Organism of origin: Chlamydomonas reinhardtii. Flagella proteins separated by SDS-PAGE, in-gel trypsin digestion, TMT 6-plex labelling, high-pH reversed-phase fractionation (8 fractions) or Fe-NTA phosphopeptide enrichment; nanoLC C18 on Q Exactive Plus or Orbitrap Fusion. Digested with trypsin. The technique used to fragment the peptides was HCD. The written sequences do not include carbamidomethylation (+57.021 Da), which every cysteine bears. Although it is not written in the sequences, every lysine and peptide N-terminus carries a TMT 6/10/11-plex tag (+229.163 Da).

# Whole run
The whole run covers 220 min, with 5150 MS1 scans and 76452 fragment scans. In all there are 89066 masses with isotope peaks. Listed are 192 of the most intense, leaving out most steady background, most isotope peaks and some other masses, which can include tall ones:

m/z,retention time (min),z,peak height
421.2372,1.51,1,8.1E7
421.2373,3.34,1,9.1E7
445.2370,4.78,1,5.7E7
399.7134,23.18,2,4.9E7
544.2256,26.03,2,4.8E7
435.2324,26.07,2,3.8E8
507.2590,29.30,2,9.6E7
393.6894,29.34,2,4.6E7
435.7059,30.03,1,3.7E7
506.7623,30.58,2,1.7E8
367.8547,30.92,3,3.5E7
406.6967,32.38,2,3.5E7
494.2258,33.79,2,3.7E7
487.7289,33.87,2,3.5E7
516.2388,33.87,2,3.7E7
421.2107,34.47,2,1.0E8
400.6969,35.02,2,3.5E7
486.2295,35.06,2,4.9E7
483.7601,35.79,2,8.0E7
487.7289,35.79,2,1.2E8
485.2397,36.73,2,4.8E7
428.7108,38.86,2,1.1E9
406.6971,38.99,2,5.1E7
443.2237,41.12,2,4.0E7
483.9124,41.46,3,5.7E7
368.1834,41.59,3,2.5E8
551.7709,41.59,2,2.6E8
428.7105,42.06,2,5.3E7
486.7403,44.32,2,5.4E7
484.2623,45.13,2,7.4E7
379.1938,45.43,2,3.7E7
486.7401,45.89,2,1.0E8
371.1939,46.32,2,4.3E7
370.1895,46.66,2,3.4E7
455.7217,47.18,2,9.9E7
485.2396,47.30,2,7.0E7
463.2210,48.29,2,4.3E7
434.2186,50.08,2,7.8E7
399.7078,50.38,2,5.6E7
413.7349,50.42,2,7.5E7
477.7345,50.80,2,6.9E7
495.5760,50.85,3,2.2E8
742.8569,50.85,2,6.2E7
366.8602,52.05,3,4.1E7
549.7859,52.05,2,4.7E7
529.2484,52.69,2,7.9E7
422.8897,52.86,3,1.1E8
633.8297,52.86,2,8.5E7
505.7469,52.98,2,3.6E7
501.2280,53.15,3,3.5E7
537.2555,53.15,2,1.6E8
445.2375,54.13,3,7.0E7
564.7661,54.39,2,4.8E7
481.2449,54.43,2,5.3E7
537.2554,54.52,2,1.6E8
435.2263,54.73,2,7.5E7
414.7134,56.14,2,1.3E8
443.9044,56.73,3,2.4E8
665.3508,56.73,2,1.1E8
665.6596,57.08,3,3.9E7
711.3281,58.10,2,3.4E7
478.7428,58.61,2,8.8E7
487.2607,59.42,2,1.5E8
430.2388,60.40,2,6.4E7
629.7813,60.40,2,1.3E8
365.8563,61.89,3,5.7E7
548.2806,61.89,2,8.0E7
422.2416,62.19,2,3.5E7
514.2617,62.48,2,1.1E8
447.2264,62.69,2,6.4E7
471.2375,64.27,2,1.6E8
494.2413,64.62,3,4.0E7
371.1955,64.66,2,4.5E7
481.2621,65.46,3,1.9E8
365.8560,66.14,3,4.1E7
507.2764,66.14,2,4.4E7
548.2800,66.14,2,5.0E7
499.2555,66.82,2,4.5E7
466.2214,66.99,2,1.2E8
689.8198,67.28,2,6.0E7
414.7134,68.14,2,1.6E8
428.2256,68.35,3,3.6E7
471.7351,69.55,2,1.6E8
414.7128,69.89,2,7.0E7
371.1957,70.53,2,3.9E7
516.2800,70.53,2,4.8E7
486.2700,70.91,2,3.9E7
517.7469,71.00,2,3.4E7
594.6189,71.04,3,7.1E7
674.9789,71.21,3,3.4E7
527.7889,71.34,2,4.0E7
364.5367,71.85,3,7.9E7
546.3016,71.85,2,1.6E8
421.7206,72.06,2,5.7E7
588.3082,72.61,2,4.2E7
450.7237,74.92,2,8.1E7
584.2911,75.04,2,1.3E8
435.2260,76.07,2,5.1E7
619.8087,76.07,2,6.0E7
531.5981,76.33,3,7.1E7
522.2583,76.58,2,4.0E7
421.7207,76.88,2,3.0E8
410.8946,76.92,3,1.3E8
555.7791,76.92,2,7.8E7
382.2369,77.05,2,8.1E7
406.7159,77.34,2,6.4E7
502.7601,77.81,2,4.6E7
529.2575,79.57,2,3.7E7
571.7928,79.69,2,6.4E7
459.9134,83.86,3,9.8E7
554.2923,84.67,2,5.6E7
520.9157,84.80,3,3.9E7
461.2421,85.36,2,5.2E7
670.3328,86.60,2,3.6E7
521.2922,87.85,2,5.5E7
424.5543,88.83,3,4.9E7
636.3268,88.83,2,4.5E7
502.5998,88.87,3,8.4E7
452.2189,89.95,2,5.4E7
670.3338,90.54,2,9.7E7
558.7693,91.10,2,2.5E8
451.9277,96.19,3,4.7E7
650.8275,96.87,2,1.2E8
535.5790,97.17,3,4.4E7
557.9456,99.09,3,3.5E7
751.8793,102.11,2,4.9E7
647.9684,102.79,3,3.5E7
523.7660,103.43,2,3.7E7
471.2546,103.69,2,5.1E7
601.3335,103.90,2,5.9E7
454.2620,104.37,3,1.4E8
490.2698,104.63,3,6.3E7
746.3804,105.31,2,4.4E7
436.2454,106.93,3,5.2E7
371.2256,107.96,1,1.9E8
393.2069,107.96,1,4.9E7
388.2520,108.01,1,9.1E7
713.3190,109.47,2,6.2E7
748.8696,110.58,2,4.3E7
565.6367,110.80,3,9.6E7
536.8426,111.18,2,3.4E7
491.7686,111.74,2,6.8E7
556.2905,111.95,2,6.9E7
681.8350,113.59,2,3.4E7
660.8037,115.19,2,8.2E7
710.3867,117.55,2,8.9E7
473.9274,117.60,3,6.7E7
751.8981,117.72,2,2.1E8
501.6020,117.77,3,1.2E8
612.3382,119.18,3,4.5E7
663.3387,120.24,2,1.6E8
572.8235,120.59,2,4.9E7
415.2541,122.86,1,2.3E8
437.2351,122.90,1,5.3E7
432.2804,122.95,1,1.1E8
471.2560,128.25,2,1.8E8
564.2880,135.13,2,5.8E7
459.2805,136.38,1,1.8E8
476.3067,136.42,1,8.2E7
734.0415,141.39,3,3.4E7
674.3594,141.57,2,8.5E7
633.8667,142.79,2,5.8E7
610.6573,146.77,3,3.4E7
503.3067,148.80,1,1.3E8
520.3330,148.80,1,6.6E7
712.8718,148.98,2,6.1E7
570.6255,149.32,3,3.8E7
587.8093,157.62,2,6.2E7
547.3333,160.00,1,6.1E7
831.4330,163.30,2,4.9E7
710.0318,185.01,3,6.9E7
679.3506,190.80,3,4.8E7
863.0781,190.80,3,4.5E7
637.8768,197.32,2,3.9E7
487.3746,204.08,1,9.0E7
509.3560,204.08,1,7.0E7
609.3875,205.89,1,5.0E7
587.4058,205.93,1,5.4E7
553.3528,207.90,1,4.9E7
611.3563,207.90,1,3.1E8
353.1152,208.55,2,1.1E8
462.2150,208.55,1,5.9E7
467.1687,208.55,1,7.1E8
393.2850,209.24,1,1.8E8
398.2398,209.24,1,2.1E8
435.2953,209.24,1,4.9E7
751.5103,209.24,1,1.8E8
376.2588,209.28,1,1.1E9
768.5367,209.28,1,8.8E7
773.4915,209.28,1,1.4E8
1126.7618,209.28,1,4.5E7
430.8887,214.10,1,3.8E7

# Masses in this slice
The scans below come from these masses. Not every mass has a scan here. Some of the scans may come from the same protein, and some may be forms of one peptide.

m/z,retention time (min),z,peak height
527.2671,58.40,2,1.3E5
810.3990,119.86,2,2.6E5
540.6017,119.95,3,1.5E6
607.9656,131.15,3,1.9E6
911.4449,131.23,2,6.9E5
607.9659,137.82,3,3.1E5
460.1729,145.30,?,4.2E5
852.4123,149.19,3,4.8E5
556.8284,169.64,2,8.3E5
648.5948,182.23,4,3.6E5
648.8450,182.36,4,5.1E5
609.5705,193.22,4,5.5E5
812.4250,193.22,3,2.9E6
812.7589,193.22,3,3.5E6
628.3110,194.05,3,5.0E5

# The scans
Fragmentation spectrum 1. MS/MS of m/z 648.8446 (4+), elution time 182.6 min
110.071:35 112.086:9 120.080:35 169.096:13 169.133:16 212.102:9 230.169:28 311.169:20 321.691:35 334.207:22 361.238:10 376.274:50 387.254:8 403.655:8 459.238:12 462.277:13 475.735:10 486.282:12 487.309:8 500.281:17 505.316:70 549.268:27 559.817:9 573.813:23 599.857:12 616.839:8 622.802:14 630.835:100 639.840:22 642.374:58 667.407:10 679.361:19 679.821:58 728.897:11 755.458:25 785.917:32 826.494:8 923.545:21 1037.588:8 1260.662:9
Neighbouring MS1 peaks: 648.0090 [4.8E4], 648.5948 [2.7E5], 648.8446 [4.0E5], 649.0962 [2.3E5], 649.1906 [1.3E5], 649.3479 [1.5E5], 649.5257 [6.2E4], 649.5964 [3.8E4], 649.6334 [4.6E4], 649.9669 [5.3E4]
Match: RT[Phospho]PTGQFFNPVNPALHEK via the M+1 peak [medium]; RTPT[Phospho]GQFFNPVNPALHEK via the M+1 peak [very low]
Peak assignments, assuming the first: 110.07 (imm(H)); 112.09 (imm(R-NH3)); 120.08 (imm(F)); 169.10 (internal PA); 212.10 (internal NP); 230.17 (cleaved tag); 311.17 (internal NPV); 321.69 (y(3)(2+)); 334.21 (b(4)-H3PO4(2+)); 376.27 (y(1)); 462.28 (y(6)(2+)); 475.74 (b(6)(2+)); 487.31 (y(2)-H2O); 500.28 (b(7)-H3PO4(2+)); 505.32 (y(2)); 549.27 (b(7)(2+)); 573.81 (b(8)-H3PO4(2+)); 622.80 (b(8)(2+)); 630.84 (b(9)-H3PO4(2+)); 642.37 (y(3)); 667.41 (b(4)-H3PO4); 679.36 (b(10)-H3PO4(2+)); 679.82 (b(9)(2+)); 728.90 (b(11)-H3PO4(2+)); 755.46 (y(4)); 785.92 (b(12)-H3PO4(2+)); 826.49 (y(5)); 923.55 (y(6)); 1037.59 (y(7)); 1260.66 (b(9)-H3PO4)

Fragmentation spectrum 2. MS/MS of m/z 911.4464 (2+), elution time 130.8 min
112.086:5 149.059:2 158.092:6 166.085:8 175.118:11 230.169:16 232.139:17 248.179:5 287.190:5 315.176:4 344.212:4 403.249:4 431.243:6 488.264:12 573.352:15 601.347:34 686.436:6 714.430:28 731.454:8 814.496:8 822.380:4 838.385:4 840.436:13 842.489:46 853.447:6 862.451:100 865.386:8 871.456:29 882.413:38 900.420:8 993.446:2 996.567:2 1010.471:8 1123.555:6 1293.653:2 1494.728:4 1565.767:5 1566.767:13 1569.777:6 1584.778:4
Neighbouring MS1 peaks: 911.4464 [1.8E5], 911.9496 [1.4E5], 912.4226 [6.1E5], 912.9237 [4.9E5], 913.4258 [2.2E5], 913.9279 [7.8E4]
Match: GGSGLLQPGGGGGGGAT[Phospho]GR [high]
Peak assignments: 112.09 (imm(R-NH3)); 158.09 (y(1)-NH3); 175.12 (y(1)); 230.17 (cleaved tag); 232.14 (y(2)); 287.19 (b(1)); 315.18 (y(3)-H3PO4); 344.21 (b(2)); 403.25 (a(3)); 431.24 (b(3)); 488.26 (b(4)); 573.35 (a(5)); 601.35 (b(5)); 686.44 (a(6)); 714.43 (b(6)); 814.50 (a(7)); 842.49 (b(7)); 862.45 (prec-H3PO4(2+)); 882.41 (y(12)-H3PO4); 996.57 (b(9)); 1010.47 (y(13)-H3PO4); 1123.56 (y(14)-H3PO4); 1293.65 (y(16)-H3PO4)

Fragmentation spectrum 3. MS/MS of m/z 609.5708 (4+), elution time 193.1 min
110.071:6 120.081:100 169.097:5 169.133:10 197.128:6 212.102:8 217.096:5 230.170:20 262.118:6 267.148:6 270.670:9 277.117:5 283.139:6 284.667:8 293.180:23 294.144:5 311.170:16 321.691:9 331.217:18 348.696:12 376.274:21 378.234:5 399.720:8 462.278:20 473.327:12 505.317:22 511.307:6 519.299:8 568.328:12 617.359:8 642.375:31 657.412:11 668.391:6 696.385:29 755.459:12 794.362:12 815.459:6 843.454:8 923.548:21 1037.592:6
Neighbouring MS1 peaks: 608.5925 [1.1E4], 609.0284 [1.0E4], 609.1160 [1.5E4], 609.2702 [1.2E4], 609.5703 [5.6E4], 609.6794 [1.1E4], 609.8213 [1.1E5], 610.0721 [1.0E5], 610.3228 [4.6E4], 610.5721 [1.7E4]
Match: TPT[Phospho]GQFFNPVNPALHEK [fairly high]
Peak assignments: 110.07 (imm(H)); 120.08 (imm(F)); 169.10 (internal PA); 169.13 (internal PV-CO); 197.13 (internal PV); 212.10 (internal NP); 230.17 (cleaved tag); 262.12 (internal FN); 283.14 (internal NPA); 311.17 (internal NPV); 321.69 (y(3)(2+)); 331.22 (b(1)); 376.27 (y(1)); 378.23 (y(4)(2+)); 462.28 (y(6)(2+)); 505.32 (y(2)); 511.31 (b(3)-H3PO4); 519.30 (y(7)(2+)); 568.33 (b(4)-H3PO4); 617.36 (y(9)(2+)); 642.38 (y(3)); 696.39 (b(5)-H3PO4); 755.46 (y(4)); 794.36 (b(5)); 843.45 (b(6)-H3PO4); 923.55 (y(6)); 1037.59 (y(7))

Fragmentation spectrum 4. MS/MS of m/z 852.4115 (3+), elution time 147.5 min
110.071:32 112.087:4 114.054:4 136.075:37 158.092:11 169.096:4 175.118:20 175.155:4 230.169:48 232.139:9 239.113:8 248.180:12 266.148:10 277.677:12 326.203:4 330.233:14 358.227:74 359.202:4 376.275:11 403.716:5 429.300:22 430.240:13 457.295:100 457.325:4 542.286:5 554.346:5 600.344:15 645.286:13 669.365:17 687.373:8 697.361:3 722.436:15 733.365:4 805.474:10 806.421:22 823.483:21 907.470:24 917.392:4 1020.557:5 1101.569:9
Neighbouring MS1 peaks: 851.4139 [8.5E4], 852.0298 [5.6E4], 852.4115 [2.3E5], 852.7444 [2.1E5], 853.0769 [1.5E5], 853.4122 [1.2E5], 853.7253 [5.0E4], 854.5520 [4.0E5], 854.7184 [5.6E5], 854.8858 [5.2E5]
Match: QVPPATYDGTNITHS[Phospho]AVATM[Oxidation]R [medium]; QVPPATYDGTNITHSAVAT[Phospho]M[Oxidation]R [very low]; QVPPATYDGTNIT[Phospho]HSAVATM[Oxidation]R [very low]
Peak assignments, assuming the first: 110.07 (imm(H)); 112.09 (imm(R-NH3)); 136.08 (imm(Y)); 158.09 (y(1)-NH3); 169.10 (internal PA); 175.12 (y(1)); 230.17 (cleaved tag); 239.11 (internal TH); 266.15 (internal PPA); 330.23 (a(1)); 358.23 (b(1)); 359.20 (y(3)-CH4SO); 429.30 (a(2)); 430.24 (y(4)-CH4SO); 457.30 (b(2)); 554.35 (b(3)); 600.34 (y(6)-CH4SO); 645.29 (internal PPATYD); 722.44 (b(5)); 733.37 (y(7)-H3PO4); 805.47 (b(6)-H2O); 823.48 (b(6)); 917.39 (y(16)(2+)); 1101.57 (b(8))

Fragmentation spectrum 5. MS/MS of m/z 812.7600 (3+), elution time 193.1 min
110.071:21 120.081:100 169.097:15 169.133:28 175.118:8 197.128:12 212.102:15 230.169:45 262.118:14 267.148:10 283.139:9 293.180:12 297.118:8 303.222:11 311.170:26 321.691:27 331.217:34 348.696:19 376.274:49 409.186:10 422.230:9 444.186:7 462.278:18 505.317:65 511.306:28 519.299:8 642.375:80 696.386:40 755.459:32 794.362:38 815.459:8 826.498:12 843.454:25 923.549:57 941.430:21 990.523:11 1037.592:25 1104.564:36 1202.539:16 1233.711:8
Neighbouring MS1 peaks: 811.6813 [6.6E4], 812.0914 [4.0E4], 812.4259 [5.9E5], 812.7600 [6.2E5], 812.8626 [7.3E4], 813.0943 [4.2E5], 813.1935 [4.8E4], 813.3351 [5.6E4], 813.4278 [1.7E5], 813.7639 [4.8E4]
Match: TPT[Phospho]GQFFNPVNPALHEK via the M+1 peak [fairly high]; T[Phospho]PTGQFFNPVNPALHEK via the M+1 peak [very low]
Peak assignments, assuming the first: 110.07 (imm(H)); 120.08 (imm(F)); 169.10 (internal PA); 169.13 (internal PV-CO); 197.13 (internal PV); 212.10 (internal NP); 230.17 (cleaved tag); 262.12 (internal FN); 283.14 (internal NPA); 303.22 (a(1)); 311.17 (internal NPV); 321.69 (y(3)(2+)); 331.22 (b(1)); 376.27 (y(1)); 409.19 (internal FFN); 462.28 (y(6)(2+)); 505.32 (y(2)); 511.31 (b(3)-H3PO4); 519.30 (y(7)(2+)); 642.38 (y(3)); 696.39 (b(5)-H3PO4); 755.46 (y(4)); 794.36 (b(5)); 826.50 (y(5)); 843.45 (b(6)-H3PO4); 923.55 (y(6)); 941.43 (b(6)); 990.52 (b(7)-H3PO4); 1037.59 (y(7)); 1104.56 (b(8)-H3PO4); 1202.54 (b(8)); 1233.71 (y(9))

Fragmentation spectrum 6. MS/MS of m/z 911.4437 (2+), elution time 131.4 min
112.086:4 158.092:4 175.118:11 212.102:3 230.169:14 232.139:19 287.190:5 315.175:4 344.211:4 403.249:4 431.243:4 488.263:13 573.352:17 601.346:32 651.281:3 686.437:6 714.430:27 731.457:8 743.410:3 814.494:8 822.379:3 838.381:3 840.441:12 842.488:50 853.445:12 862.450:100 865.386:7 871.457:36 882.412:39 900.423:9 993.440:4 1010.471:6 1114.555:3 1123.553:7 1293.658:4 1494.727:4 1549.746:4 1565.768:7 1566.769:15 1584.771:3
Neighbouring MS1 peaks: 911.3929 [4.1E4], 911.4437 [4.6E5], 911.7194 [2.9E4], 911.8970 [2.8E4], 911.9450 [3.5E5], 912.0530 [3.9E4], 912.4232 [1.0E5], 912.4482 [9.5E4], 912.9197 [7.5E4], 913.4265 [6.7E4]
Same precursor as scan 2. Shared peaks include that scan's b(2), b(3), b(4), b(5), b(6), b(7), y(1) and y(2).
Match: GGSGLLQPGGGGGGGAT[Phospho]GR [high]
Peak assignments: 112.09 (imm(R-NH3)); 158.09 (y(1)-NH3); 175.12 (y(1)); 212.10 (internal PGG); 230.17 (cleaved tag); 232.14 (y(2)); 287.19 (b(1)); 315.18 (y(3)-H3PO4); 344.21 (b(2)); 403.25 (a(3)); 431.24 (b(3)); 488.26 (b(4)); 573.35 (a(5)); 601.35 (b(5)); 686.44 (a(6)); 714.43 (b(6)); 814.49 (a(7)); 842.49 (b(7)); 862.45 (prec-H3PO4(2+)); 882.41 (y(12)-H3PO4); 1010.47 (y(13)-H3PO4); 1123.55 (y(14)-H3PO4); 1293.66 (y(16)-H3PO4)

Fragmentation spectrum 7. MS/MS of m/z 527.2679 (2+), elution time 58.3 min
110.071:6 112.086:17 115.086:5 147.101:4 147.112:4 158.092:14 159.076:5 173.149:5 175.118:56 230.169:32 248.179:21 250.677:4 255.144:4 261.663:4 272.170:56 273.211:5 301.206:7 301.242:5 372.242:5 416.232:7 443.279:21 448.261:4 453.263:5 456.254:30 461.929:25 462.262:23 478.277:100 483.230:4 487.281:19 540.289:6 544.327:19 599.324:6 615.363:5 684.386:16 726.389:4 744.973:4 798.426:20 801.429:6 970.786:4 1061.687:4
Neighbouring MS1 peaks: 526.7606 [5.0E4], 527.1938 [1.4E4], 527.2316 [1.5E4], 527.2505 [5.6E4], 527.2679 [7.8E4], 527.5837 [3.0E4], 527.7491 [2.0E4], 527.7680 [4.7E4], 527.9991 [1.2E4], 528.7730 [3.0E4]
Match: AAATAS[Phospho]PR [fairly high]
Peak assignments: 112.09 (imm(R-NH3)); 158.09 (y(1)-NH3); 175.12 (y(1)); 230.17 (cleaved tag); 255.14 (y(2)-NH3); 272.17 (y(2)); 273.21 (a(1)); 301.21 (b(1)); 372.24 (b(2)); 443.28 (b(3)); 478.28 (prec-H3PO4(2+)); 544.33 (b(4)); 615.36 (b(5)); 684.39 (b(6)-H3PO4)

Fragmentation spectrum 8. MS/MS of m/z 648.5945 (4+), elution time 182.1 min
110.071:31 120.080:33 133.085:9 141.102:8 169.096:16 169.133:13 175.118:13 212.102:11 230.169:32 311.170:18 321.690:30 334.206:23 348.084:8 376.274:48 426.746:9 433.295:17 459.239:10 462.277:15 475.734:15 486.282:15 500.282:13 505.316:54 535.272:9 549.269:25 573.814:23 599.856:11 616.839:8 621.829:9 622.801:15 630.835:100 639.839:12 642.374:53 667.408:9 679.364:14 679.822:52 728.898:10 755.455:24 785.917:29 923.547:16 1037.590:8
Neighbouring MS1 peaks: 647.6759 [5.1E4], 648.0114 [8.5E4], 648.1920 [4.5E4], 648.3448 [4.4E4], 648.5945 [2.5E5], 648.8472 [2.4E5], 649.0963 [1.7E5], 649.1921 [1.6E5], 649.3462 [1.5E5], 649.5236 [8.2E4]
Relative to scan 3, this peptide measures about 156.09 Da heavier. Recurring here: that scan's y(1), y(2), y(3), y(3)(2+), y(4), y(6), y(6)(2+) and y(7).
Match: RT[Phospho]PTGQFFNPVNPALHEK [low]; RTPT[Phospho]GQFFNPVNPALHEK [low]
Peak assignments, assuming the first: 110.07 (imm(H)); 120.08 (imm(F)); 141.10 (internal PA-CO); 169.10 (internal PA); 212.10 (internal NP); 230.17 (cleaved tag); 311.17 (internal NPV); 321.69 (y(3)(2+)); 334.21 (b(4)-H3PO4(2+)); 376.27 (y(1)); 426.75 (b(6)-H3PO4(2+)); 462.28 (y(6)(2+)); 475.73 (b(6)(2+)); 500.28 (b(7)-H3PO4(2+)); 505.32 (y(2)); 549.27 (b(7)(2+)); 573.81 (b(8)-H3PO4(2+)); 622.80 (b(8)(2+)); 630.84 (b(9)-H3PO4(2+)); 642.37 (y(3)); 667.41 (b(4)-H3PO4); 679.36 (b(10)-H3PO4(2+)); 679.82 (b(9)(2+)); 728.90 (b(11)-H3PO4(2+)); 755.46 (y(4)); 785.92 (b(12)-H3PO4(2+)); 923.55 (y(6)); 1037.59 (y(7))

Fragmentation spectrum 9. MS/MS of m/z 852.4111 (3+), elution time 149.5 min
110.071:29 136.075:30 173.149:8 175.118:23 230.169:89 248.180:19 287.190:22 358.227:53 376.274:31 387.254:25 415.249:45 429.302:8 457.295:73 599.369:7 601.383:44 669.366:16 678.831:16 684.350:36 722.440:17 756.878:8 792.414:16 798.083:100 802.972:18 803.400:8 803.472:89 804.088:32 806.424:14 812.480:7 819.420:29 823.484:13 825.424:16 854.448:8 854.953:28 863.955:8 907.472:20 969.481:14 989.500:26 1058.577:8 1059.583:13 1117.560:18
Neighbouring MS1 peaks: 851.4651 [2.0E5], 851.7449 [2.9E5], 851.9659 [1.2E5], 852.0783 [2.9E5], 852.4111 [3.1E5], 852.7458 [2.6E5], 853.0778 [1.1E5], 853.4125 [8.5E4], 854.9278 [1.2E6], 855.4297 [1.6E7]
Match: QVPPATYDGTNITHS[Phospho]AVATM[Oxidation]R [low]; QVPPATYDGTNITHSAVAT[Phospho]M[Oxidation]R [very low]; QVPPATYDGTNIT[Phospho]HSAVATM[Oxidation]R [very low]
Peak assignments, assuming the first: 110.07 (imm(H)); 136.08 (imm(Y)); 175.12 (y(1)); 230.17 (cleaved tag); 358.23 (b(1)); 429.30 (a(2)); 457.30 (b(2)); 678.83 (y(13)-H3PO4(2+)); 722.44 (b(5)); 823.48 (b(6))

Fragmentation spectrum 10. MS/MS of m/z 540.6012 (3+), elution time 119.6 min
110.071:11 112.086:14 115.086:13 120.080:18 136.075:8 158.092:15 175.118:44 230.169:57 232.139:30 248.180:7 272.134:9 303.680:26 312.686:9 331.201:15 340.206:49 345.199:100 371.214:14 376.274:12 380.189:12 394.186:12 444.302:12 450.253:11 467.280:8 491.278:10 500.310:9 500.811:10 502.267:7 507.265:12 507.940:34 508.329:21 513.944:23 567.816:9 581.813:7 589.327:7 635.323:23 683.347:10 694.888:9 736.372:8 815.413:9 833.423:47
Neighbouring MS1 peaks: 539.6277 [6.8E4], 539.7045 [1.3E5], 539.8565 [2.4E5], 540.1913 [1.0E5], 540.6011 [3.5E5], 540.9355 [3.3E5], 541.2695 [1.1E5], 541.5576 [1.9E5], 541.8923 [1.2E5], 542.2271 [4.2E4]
Match: YGRT[Phospho]PTGAFANR [high]
Peak assignments: 112.09 (imm(R-NH3)); 120.08 (imm(F)); 136.08 (imm(Y)); 158.09 (y(1)-NH3); 175.12 (y(1)); 230.17 (cleaved tag); 272.13 (y(2)-NH3); 303.68 (b(3)(2+)); 345.20 (b(4)-H3PO4(2+)); 394.19 (b(4)(2+)); 450.25 (b(2)); 507.27 (y(4)); 507.94 (prec-H3PO4(3+)); 581.81 (b(9)-H3PO4(2+)); 589.33 (b(3)-NH3); 635.32 (y(6)); 736.37 (y(7)); 815.41 (y(8)-H2O); 833.42 (y(8))

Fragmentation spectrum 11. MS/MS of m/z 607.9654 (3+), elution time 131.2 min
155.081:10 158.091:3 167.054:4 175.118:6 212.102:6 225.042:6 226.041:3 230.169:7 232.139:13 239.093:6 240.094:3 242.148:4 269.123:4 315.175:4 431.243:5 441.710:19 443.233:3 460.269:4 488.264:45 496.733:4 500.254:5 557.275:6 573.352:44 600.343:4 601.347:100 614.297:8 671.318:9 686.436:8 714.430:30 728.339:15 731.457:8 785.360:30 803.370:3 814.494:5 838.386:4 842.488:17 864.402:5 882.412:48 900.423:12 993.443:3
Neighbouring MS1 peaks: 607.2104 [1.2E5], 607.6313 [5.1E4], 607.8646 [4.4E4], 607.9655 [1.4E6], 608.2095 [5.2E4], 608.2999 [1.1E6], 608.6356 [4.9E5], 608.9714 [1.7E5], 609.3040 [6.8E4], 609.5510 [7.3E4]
The same neutral mass as scan 6, in a different charge state and at about the same time. Recurring here: scan 6's b(3), b(4), b(5), b(6), b(7), y(1) and y(2).
Match: GGSGLLQPGGGGGGGAT[Phospho]GR [high]
Peak assignments: 155.08 (internal PG); 158.09 (y(1)-NH3); 175.12 (y(1)); 212.10 (internal PGG); 230.17 (cleaved tag); 232.14 (y(2)); 242.15 (internal LQ); 269.12 (internal PGGG); 315.18 (y(3)-H3PO4); 431.24 (b(3)); 441.71 (y(12)-H3PO4(2+)); 443.23 (y(5)-H3PO4); 460.27 (a(4)); 488.26 (b(4)); 500.25 (y(6)-H3PO4); 557.28 (y(7)-H3PO4); 573.35 (a(5)); 601.35 (b(5)); 614.30 (y(8)-H3PO4); 671.32 (y(9)-H3PO4); 686.44 (a(6)); 714.43 (b(6)); 728.34 (y(10)-H3PO4); 785.36 (y(11)-H3PO4); 814.49 (a(7)); 842.49 (b(7)); 882.41 (y(12)-H3PO4)

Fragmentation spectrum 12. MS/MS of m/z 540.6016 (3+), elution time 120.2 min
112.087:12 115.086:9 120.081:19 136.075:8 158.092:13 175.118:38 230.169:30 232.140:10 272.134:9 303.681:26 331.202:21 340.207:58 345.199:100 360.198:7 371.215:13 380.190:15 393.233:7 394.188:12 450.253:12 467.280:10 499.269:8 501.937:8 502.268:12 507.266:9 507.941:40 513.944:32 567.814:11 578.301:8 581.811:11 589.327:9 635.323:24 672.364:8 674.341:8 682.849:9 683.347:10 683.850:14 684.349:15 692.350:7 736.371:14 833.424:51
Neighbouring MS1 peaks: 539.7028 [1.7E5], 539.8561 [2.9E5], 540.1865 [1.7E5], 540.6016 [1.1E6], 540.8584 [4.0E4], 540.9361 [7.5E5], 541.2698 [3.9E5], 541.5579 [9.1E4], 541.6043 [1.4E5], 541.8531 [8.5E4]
Same precursor as scan 10. The peaks in common include that scan's b(2), b(3)(2+), b(4)(2+), y(1), y(4), y(6), y(7) and y(8).
Match: YGRT[Phospho]PTGAFANR [high]
Peak assignments: 112.09 (imm(R-NH3)); 120.08 (imm(F)); 136.08 (imm(Y)); 158.09 (y(1)-NH3); 175.12 (y(1)); 230.17 (cleaved tag); 272.13 (y(2)-NH3); 303.68 (b(3)(2+)); 345.20 (b(4)-H3PO4(2+)); 360.20 (y(3)); 393.23 (b(1)); 394.19 (b(4)(2+)); 450.25 (b(2)); 507.27 (y(4)); 507.94 (prec-H3PO4(3+)); 578.30 (y(5)); 581.81 (b(9)-H3PO4(2+)); 589.33 (b(3)-NH3); 635.32 (y(6)); 736.37 (y(7)); 833.42 (y(8))

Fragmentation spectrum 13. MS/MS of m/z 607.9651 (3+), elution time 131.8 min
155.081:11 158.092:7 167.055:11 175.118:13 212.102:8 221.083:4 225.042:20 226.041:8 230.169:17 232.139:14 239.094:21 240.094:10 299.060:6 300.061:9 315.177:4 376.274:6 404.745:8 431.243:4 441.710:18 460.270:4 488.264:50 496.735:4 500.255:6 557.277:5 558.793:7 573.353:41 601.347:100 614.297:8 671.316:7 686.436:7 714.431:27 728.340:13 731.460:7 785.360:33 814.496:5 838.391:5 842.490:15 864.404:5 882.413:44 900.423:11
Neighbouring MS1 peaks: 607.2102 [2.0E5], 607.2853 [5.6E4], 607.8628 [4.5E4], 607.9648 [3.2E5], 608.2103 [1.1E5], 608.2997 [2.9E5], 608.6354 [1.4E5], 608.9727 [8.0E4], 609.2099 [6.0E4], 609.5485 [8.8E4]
Same neutral mass as scan 6, in a different charge state and at about the same time. Shared peaks include scan 6's b(3), b(4), b(5), b(6), b(7), y(1) and y(2).
Match: GGSGLLQPGGGGGGGAT[Phospho]GR [high]
Peak assignments: 155.08 (internal PG); 158.09 (y(1)-NH3); 175.12 (y(1)); 212.10 (internal PGG); 230.17 (cleaved tag); 232.14 (y(2)); 315.18 (y(3)-H3PO4); 431.24 (b(3)); 441.71 (y(12)-H3PO4(2+)); 460.27 (a(4)); 488.26 (b(4)); 500.26 (y(6)-H3PO4); 557.28 (y(7)-H3PO4); 573.35 (a(5)); 601.35 (b(5)); 614.30 (y(8)-H3PO4); 671.32 (y(9)-H3PO4); 686.44 (a(6)); 714.43 (b(6)); 728.34 (y(10)-H3PO4); 785.36 (y(11)-H3PO4); 814.50 (a(7)); 842.49 (b(7)); 882.41 (y(12)-H3PO4)

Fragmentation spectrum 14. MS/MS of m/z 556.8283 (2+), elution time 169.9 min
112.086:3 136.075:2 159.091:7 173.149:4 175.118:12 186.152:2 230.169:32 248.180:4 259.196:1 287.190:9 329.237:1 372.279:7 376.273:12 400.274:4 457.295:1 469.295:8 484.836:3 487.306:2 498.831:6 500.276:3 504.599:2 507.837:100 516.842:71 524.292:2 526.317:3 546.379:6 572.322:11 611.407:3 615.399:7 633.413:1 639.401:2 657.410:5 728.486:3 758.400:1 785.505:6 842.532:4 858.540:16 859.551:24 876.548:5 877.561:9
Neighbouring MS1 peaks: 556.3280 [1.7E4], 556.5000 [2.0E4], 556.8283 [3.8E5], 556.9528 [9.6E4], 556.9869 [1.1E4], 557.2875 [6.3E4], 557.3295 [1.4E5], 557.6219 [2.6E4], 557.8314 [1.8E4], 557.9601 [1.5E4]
Match: no confident match

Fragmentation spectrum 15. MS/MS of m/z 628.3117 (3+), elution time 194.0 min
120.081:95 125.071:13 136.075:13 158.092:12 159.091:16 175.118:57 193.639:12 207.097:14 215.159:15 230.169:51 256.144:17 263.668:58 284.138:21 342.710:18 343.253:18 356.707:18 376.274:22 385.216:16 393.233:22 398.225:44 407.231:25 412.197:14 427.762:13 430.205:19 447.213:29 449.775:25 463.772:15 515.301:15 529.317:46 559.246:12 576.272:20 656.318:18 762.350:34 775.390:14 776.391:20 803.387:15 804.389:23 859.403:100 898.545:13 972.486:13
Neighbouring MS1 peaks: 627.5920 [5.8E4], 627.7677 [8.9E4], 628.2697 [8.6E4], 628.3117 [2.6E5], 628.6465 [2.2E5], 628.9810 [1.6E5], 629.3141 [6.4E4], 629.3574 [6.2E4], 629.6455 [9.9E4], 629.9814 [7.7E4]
Match: RAS[Phospho]WTLPWQTGDR [high]
Peak assignments: 158.09 (y(1)-NH3); 159.09 (imm(W)); 175.12 (y(1)); 193.64 (b(1)(2+)); 230.17 (cleaved tag); 256.14 (internal PW-CO); 263.67 (b(3)-H3PO4(2+)); 284.14 (internal PW); 356.71 (b(4)-H3PO4(2+)); 407.23 (b(5)-H3PO4(2+)); 412.20 (internal PWQ); 430.21 (y(7)(2+)); 447.21 (b(5)-H2O(2+)); 463.77 (b(6)-H3PO4(2+)); 559.25 (y(5)-NH3); 576.27 (y(5)); 762.35 (y(6)); 859.40 (y(7)); 972.49 (y(8))

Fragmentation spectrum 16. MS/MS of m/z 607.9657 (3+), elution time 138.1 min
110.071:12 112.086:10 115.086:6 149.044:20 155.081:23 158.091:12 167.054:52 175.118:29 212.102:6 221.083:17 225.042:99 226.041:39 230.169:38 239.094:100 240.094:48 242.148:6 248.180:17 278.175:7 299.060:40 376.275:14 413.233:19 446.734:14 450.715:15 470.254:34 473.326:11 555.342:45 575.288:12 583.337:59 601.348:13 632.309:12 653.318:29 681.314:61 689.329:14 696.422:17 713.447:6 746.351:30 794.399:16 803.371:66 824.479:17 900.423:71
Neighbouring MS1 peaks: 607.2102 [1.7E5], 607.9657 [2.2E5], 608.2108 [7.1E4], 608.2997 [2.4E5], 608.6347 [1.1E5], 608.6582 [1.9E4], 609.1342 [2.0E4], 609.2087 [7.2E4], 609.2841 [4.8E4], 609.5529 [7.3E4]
Match: GGS[Phospho]GLLQPGGGGGGGATGR [high]
Peak assignments: 112.09 (imm(R-NH3)); 155.08 (internal PG); 158.09 (y(1)-NH3); 175.12 (y(1)); 212.10 (internal PGG); 230.17 (cleaved tag); 242.15 (internal LQ); 413.23 (b(3)-H3PO4); 450.72 (y(12)(2+)); 470.25 (b(4)-H3PO4); 575.29 (y(7)); 583.34 (b(5)-H3PO4); 632.31 (y(8)); 653.32 (a(5)); 681.31 (b(5)); 689.33 (y(9)); 696.42 (b(6)-H3PO4); 746.35 (y(10)); 794.40 (b(6)); 803.37 (y(11)); 824.48 (b(7)-H3PO4); 900.42 (y(12))

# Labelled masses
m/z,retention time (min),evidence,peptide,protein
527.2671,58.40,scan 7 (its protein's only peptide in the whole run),AAATAS[Phospho]PR,Uncharacterized protein (A0A2K3DH09) (rests on one peptide)
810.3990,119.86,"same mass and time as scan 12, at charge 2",YGRT[Phospho]PTGAFANR,Uncharacterized protein (A8JEU9)
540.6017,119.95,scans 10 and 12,YGRT[Phospho]PTGAFANR,Uncharacterized protein (A8JEU9)
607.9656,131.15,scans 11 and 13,GGSGLLQPGGGGGGGAT[Phospho]GR,Uncharacterized protein (A8JEU9)
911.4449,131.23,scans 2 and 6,GGSGLLQPGGGGGGGAT[Phospho]GR,Uncharacterized protein (A8JEU9)
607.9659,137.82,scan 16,GGS[Phospho]GLLQPGGGGGGGATGR,Uncharacterized protein (A8JEU9)
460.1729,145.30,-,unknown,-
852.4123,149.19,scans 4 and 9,QVPPATYDGTNITHS[Phospho]AVATM[Oxidation]R (site uncertain),Uncharacterized protein (A8JEU9)
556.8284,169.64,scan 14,unknown,-
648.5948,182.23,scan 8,RT[Phospho]PTGQFFNPVNPALHEK (site uncertain),Uncharacterized protein (A8JEU9)
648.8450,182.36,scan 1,RT[Phospho]PTGQFFNPVNPALHEK via the M+1 peak (site uncertain),Uncharacterized protein (A8JEU9)
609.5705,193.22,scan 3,TPT[Phospho]GQFFNPVNPALHEK,Uncharacterized protein (A8JEU9)
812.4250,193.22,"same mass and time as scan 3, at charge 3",TPT[Phospho]GQFFNPVNPALHEK,Uncharacterized protein (A8JEU9)
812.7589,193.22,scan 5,TPT[Phospho]GQFFNPVNPALHEK via the M+1 peak (site uncertain),Uncharacterized protein (A8JEU9)
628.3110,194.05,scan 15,RAS[Phospho]WTLPWQTGDR,Uncharacterized protein (A8JEU9)

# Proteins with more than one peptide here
- Scans 1, 2, 3, 4, 5, 6, 8, 9, 10, 11, 12, 13, 15 and 16: 6 peptides of Uncharacterized protein (CHLRE_08g372350v5, A8JEU9). These scans cover residues 85-142, 214-226 and 238-249 of its 256 residues.